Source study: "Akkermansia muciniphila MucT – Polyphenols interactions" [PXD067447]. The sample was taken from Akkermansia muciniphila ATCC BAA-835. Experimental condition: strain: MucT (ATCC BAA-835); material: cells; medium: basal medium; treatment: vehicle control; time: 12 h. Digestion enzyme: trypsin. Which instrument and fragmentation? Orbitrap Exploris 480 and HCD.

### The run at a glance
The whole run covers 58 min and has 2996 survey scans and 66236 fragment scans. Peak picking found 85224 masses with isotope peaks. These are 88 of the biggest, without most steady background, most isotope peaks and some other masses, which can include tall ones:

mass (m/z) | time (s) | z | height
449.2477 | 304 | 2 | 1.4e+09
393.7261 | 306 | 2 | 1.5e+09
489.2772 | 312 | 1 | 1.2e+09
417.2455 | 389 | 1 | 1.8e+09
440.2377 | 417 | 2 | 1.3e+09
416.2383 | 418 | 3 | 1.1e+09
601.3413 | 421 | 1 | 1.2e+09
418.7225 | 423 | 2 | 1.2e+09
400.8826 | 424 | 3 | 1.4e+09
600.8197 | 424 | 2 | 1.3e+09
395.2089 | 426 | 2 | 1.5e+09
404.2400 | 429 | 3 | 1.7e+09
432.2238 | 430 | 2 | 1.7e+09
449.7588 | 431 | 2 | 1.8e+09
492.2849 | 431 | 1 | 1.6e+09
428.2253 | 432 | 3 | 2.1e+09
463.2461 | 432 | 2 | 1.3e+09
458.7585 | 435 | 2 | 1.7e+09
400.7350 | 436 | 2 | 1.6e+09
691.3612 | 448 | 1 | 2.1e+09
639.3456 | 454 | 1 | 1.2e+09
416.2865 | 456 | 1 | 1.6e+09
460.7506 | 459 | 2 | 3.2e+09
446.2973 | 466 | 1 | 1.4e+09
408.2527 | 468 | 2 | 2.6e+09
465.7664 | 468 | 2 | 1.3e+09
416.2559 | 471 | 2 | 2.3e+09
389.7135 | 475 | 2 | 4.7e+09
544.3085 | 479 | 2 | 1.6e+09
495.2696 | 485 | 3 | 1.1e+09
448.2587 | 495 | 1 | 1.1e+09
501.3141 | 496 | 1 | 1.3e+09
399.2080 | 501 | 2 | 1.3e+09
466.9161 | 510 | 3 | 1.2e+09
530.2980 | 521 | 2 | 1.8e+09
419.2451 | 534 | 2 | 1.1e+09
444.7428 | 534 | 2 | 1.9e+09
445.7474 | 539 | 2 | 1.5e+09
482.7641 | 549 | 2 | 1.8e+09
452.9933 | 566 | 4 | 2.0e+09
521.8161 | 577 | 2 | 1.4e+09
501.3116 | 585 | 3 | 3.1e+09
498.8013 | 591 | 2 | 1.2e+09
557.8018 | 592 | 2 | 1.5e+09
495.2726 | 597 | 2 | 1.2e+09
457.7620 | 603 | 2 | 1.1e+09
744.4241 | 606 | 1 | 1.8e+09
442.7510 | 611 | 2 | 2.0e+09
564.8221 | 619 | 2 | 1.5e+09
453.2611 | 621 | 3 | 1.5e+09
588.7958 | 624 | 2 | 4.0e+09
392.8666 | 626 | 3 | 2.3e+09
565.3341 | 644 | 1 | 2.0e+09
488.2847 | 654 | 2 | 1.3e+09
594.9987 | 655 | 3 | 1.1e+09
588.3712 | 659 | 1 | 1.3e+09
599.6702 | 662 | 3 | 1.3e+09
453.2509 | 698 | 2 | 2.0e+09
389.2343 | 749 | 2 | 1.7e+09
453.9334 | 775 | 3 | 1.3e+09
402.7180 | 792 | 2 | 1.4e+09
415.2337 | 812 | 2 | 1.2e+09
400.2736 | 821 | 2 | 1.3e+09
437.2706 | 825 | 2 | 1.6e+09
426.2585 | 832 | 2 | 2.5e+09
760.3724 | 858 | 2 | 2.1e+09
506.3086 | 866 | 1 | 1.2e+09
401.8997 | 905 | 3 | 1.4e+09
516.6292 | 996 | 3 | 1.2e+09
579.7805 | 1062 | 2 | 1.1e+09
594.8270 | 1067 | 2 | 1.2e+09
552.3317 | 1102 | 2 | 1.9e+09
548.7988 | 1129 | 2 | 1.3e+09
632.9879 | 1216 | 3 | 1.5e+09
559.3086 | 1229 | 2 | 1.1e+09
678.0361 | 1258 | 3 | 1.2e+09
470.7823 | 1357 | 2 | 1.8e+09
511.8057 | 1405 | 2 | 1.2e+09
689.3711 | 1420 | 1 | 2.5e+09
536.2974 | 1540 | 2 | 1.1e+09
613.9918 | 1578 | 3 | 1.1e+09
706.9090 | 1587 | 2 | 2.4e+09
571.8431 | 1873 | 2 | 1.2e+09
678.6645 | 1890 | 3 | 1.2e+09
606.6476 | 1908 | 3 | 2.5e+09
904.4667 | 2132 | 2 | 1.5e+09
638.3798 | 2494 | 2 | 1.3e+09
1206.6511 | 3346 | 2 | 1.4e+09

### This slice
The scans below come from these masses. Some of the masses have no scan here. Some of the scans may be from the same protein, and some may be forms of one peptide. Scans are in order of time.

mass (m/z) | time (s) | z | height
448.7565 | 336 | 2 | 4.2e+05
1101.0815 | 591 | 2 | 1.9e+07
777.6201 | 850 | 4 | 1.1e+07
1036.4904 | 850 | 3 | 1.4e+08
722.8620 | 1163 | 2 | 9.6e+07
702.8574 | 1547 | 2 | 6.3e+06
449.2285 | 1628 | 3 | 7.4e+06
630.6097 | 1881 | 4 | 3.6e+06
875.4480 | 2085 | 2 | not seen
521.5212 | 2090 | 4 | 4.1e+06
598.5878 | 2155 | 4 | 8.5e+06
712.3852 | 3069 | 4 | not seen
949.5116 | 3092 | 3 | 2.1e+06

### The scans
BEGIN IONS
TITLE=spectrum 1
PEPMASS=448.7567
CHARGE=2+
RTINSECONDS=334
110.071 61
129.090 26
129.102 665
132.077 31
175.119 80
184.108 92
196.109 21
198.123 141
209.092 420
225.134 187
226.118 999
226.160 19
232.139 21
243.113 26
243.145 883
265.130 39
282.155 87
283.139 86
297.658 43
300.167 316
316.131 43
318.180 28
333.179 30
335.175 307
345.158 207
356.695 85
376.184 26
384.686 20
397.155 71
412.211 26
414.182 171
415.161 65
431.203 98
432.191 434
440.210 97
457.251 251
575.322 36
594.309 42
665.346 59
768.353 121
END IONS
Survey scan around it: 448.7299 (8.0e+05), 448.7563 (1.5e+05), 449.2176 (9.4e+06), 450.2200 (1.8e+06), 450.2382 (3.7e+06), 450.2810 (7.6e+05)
Annotation: no ion series assigned
Proposed sequence: unassigned
Seems to contain ions of: KCAHPNAR, 2+, precursor 448.73. Ions: y1 175.119, b4 440.210, y4 457.251, y5 594.309, y6 665.346, y7 768.353

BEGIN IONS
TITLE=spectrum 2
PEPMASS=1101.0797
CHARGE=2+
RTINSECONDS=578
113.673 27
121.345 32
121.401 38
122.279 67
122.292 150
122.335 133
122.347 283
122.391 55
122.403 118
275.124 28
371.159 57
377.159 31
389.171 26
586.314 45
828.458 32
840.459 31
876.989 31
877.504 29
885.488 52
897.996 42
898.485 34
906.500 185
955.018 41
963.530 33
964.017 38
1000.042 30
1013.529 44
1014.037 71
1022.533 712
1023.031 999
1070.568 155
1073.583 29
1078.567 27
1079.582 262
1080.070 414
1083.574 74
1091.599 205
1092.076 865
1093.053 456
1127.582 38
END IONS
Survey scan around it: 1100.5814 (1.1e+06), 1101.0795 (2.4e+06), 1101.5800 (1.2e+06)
Annotation: no ion series assigned
Proposed sequence: no peptide assigned

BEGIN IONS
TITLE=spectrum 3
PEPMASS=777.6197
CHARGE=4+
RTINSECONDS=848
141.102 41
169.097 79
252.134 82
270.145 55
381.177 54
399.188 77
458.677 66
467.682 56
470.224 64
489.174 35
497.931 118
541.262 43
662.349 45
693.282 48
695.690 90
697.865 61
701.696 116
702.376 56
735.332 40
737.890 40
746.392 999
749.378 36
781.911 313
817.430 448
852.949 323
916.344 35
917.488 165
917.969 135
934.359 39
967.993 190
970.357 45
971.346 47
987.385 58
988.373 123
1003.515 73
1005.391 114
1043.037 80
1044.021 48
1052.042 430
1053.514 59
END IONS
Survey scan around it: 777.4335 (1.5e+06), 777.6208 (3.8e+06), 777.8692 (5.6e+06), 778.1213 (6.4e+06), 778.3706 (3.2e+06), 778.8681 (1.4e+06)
Annotation: {"662.349": "y13++", "697.865": "y14++ +A", "746.392": "y15++ +P", "497.931": "y15+++", "781.911": "y16++ +A", "817.430": "y17++ +A", "852.949": "y18++ +A", "967.993": "y20++ +TE", "1003.515": "y21++ +A", "1052.042": "y22++ +P", "701.696": "y22+++", "489.174": "b4", "934.359": "b8", "1005.391": "b9 +A", "1043.037": "y22-H2O++", "916.344": "b8-H2O", "987.385": "b9-H2O", "988.373": "b9-NH3", "141.102": "internal AP-CO", "169.097": "internal AP", "252.134": "internal TAP-H2O", "270.145": "internal TAP", "399.188": "internal PATE", "470.224": "internal PATEA", "541.262": "internal PATEAA"}
Proposed sequence: MNNETENTAPATEAAAPAQAQQPATGGRGPR
Conf.: fairly confident

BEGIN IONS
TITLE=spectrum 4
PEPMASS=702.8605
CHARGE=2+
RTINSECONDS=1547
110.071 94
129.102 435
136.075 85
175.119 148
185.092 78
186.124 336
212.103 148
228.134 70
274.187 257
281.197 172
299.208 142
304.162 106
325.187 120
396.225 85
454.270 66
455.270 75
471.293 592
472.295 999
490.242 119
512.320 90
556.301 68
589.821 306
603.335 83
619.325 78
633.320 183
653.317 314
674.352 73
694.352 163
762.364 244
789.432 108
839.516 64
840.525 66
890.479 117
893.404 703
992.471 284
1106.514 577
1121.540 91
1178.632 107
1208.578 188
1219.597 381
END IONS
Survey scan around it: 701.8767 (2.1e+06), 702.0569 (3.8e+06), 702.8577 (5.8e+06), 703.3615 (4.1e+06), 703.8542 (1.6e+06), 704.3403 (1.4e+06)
Annotation: {"175.119": "y1 +R", "304.162": "y2 +E", "633.320": "y5 +SLE", "762.364": "y6 +E", "893.404": "y7 +M", "992.471": "y8 +V", "1106.514": "y9 +N", "1219.597": "y10 +L", "674.352": "y11++ +K", "186.124": "b2 +GK", "299.208": "b3 +L", "512.320": "b5 +NV", "281.197": "b3-H2O", "396.225": "b4-NH3", "694.352": "precursor-NH3++", "228.134": "internal LN"}
Proposed sequence: GKLNVMESLEER
Conf.: confident

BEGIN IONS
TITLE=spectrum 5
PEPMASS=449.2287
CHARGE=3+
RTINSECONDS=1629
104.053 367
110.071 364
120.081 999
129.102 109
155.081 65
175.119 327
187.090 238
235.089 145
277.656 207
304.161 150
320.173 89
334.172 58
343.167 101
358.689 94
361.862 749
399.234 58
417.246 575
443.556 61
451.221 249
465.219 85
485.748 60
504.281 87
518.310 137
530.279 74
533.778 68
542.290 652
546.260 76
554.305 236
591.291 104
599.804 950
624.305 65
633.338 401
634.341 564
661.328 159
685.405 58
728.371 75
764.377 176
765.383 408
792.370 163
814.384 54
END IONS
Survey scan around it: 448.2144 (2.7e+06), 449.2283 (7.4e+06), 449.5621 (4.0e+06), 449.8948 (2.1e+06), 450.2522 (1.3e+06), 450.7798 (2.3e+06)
Annotation: {"175.119": "y1 +R", "304.161": "y2 +E", "417.246": "y3 +L", "554.305": "y4 +H", "277.656": "y4++", "814.384": "y6 +EM", "485.748": "y7++ +R", "542.290": "y8++ +L", "361.862": "y8+++", "599.804": "y9++ +D", "661.328": "b5", "792.370": "b6 +M", "465.219": "b7++ +H", "399.234": "y3-H2O", "334.172": "y5-H2O++", "533.778": "y8-NH3++", "591.291": "y9-NH3++", "633.338": "a5", "764.377": "a6", "443.556": "precursor-NH3+++", "530.279": "internal LREM", "104.053": "imm(M)", "110.071": "imm(H)", "120.081": "imm(F)"}
Proposed sequence: FDLREMHLER
Conf.: confident

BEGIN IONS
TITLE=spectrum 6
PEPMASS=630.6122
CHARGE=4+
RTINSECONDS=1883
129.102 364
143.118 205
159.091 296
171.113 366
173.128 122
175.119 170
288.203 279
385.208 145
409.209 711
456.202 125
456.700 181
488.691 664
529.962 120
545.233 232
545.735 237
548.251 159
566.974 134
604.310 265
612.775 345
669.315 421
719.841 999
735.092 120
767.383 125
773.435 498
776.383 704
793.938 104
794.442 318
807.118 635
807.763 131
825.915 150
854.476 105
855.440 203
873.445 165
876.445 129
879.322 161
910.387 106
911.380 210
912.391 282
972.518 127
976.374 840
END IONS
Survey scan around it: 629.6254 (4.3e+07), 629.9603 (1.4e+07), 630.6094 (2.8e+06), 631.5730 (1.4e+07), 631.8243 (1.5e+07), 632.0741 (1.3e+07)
Annotation: {"175.119": "y1 +R", "288.203": "y2 +I", "854.476": "y14++"}
Proposed sequence: KTGLADLIIKEELEGQKIHDIR
Conf.: tentative

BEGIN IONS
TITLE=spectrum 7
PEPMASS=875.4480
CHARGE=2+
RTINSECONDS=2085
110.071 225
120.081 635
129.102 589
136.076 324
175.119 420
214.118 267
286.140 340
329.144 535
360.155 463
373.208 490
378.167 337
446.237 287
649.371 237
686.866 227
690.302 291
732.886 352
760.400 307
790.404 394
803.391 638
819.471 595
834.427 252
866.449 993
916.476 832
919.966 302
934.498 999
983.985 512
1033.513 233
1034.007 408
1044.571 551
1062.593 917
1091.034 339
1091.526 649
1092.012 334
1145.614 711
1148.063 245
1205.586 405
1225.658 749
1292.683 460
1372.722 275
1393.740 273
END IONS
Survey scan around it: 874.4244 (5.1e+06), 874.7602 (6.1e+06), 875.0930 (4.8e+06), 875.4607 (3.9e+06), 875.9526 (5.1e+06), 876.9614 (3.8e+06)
Annotation: {"175.119": "y1 +R", "446.237": "y4 +EAA", "690.302": "y6 +ED", "803.391": "y7 +I", "916.476": "y8 +L", "1044.571": "y9 +K", "1145.614": "y10 +T", "1292.683": "y11 +F", "1393.740": "y12 +T", "732.886": "y13++ +A", "790.404": "y14++ +D", "286.140": "b3 +AVD", "866.449": "precursor-H2O++", "120.081": "imm(F)"}
Proposed sequence: AVDATFTKLIEDEAAR
Conf.: fairly confident
Likely interfering peptide: ETFFYKDGIVEFVR, 2+, precursor 875.45. Ions: b3 378.167, y5 649.371, y7 819.471, y8 934.498, y9 1062.593, y10 1225.658, y11 1372.722

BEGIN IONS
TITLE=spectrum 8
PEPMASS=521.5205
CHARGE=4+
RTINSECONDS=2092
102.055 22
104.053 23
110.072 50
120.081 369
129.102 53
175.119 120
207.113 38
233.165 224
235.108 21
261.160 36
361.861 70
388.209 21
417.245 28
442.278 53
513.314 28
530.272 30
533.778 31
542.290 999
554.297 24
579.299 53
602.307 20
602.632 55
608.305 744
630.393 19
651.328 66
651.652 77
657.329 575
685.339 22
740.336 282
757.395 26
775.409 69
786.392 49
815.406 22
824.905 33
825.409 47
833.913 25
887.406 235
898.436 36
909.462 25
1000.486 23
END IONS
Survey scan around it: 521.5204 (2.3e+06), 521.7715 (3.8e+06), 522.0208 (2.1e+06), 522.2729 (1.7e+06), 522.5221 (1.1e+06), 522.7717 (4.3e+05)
Against scan 5, this peptide measures about 737.39 Da heavier. The peaks in common include scan 5's y1, y3, y4, y8++ and y8+++. Moved by the same mass, divided by the ion's charge: scan 5's b7++ to 833.913 (b13++ here).
Annotation: {"175.119": "y1 +R", "417.245": "y3 +LE", "554.297": "y4 +H", "685.339": "y5 +M", "542.290": "y8++ +LRE", "361.861": "y8+++", "530.272": "y12+++", "579.299": "y13+++ +F", "608.305": "y14+++ +S", "657.329": "y15+++ +F", "261.160": "b2 +LF", "1000.486": "b8", "833.913": "b13++", "533.778": "y8-NH3++", "786.392": "y12-NH3++", "824.905": "b13-H2O++", "825.409": "b13-NH3++", "233.165": "a2", "207.113": "internal FS-CO", "235.108": "internal FS", "102.055": "imm(E)", "104.053": "imm(M)", "110.072": "imm(H)", "120.081": "imm(F)"}
Proposed sequence: LFSFSRFDLREMHLER
Conf.: confident

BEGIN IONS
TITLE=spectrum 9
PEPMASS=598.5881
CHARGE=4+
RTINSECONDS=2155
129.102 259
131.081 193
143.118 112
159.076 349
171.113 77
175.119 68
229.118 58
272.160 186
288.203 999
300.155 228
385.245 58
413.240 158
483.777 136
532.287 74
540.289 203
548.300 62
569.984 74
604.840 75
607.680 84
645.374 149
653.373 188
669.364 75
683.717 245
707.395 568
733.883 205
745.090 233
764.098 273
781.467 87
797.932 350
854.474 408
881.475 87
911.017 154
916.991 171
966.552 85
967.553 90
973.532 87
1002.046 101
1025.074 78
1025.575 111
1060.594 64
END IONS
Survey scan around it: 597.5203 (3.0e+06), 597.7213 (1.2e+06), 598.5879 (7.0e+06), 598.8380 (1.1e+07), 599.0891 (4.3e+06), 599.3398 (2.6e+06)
Annotation: {"175.119": "y1 +R", "288.203": "y2 +I", "540.289": "y4 +HD", "653.373": "y5 +I", "781.467": "y6 +K", "966.552": "y8 +GQ", "483.777": "y8++", "548.300": "y9++ +E", "604.840": "y10++ +L", "669.364": "y11++ +E", "733.883": "y12++ +E", "797.932": "y13++ +K", "532.287": "y13+++", "854.474": "y14++ +I", "569.984": "y14+++", "911.017": "y15++ +I", "607.680": "y15+++", "967.553": "y16++ +L", "645.374": "y16+++", "1025.074": "y17++ +D", "683.717": "y17+++", "1060.594": "y18++ +A", "707.395": "y18+++", "745.090": "y19+++ +L", "764.098": "y20+++ +G", "159.076": "b2 +TG", "272.160": "b3 +L", "131.081": "a2", "143.118": "internal GL-CO", "171.113": "internal GL", "229.118": "internal DL", "300.155": "internal LAD", "413.240": "internal LADL", "1025.575": "y17++ isotope"}
Proposed sequence: TGLADLIIKEELEGQKIHDIR
Conf.: confident

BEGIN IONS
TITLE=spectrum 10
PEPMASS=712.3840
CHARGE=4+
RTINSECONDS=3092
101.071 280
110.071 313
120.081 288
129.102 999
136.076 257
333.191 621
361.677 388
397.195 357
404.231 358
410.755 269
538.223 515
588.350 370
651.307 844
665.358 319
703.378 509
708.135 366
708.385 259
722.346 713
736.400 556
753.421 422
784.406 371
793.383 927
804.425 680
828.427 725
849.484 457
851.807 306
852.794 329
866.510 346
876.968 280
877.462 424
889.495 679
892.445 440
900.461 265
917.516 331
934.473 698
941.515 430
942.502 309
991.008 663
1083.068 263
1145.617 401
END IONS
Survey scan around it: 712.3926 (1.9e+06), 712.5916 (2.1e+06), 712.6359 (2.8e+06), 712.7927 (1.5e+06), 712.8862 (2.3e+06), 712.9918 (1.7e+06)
Annotation: {"333.191": "y2 +WK", "404.231": "y3 +A", "588.350": "y5 +AL", "703.378": "y6 +D", "804.425": "y7 +T", "917.516": "y8 +L", "1145.617": "y10 +DL", "784.406": "y13++ +YMK", "876.968": "y15++ +NA", "934.473": "y16++ +D", "991.008": "y17++ +L", "1083.068": "y19++ +AI", "753.421": "b8", "866.510": "b9 +I", "129.102": "y1-H2O", "665.358": "b7-NH3", "736.400": "b8-NH3", "849.484": "b9-NH3", "900.461": "b17-NH3++", "101.071": "a1", "708.135": "precursor-NH3++++", "136.076": "imm(Y)", "708.385": "precursor-NH3++++ isotope", "877.462": "y15++ isotope"}
Proposed sequence: QAGKPTVAILDNAYMKDLLTDALAWK
Conf.: confident

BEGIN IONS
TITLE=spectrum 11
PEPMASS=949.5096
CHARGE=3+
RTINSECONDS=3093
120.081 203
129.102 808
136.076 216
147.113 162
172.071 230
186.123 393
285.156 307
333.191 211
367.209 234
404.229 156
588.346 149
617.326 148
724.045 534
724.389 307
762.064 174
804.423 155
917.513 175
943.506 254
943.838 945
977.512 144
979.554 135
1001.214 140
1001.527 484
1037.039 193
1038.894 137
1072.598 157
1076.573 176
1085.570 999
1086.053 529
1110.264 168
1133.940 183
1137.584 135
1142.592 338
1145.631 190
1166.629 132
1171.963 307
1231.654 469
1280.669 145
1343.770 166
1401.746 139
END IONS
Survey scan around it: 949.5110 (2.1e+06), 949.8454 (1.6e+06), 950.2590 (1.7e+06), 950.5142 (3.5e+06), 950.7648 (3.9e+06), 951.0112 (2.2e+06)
Same neutral mass as scan 10, in a different charge state and at about the same time. Recurring here: that scan's y2, y3, y5, y7, y8 and y10.
Annotation: {"147.113": "y1 +K", "333.191": "y2 +W", "404.229": "y3 +A", "588.346": "y5 +AL", "804.423": "y7 +TD", "917.513": "y8 +L", "1145.631": "y10 +DL", "1231.654": "y22++", "129.102": "y1-H2O", "367.209": "b4-H2O", "943.506": "precursor-H2O+++", "943.838": "precursor-NH3+++", "136.076": "imm(Y)"}
Proposed sequence: QAGKPTVAILDNAYMKDLLTDALAWK
Conf.: fairly confident

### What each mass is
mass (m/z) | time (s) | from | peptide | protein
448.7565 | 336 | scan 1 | unassigned | -
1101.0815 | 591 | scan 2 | unassigned | -
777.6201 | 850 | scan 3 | MNNETENTAPATEAAAPAQAQQPATGGRGPR | rpsE
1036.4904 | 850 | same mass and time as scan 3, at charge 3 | MNNETENTAPATEAAAPAQAQQPATGGRGPR | rpsE
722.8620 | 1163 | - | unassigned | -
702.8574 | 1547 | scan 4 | GKLNVMESLEER | Cytidyltransferase-related domain protein (B2UMK9)
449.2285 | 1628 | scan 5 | FDLREMHLER | DUF4340 domain-containing protein (B2UL64)
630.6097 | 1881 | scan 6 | KTGLADLIIKEELEGQKIHDIR (uncertain) | Cytidyltransferase-related domain protein (B2UMK9), if the peptide is right
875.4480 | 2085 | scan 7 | AVDATFTKLIEDEAAR | Cytidyltransferase-related domain protein (B2UMK9)
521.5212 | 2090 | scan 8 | LFSFSRFDLREMHLER | DUF4340 domain-containing protein (B2UL64)
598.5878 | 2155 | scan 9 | TGLADLIIKEELEGQKIHDIR | Cytidyltransferase-related domain protein (B2UMK9)
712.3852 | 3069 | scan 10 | QAGKPTVAILDNAYMKDLLTDALAWK | DUF4340 domain-containing protein (B2UL64)
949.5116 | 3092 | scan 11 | QAGKPTVAILDNAYMKDLLTDALAWK | DUF4340 domain-containing protein (B2UL64)

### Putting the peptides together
- Scans 4, 7 and 9: 3 peptides of Cytidyltransferase-related domain protein (Amuc_1747, B2UMK9). These scans cover residues 45-56, 63-83 and 273-288 of its 451 residues. Scan 6 may belong here too.
- Scans 5, 8, 10 and 11: 3 peptides of DUF4340 domain-containing protein (Amuc_0006, B2UL64). These scans cover residues 490-515 and 519-534 of its 684 residues.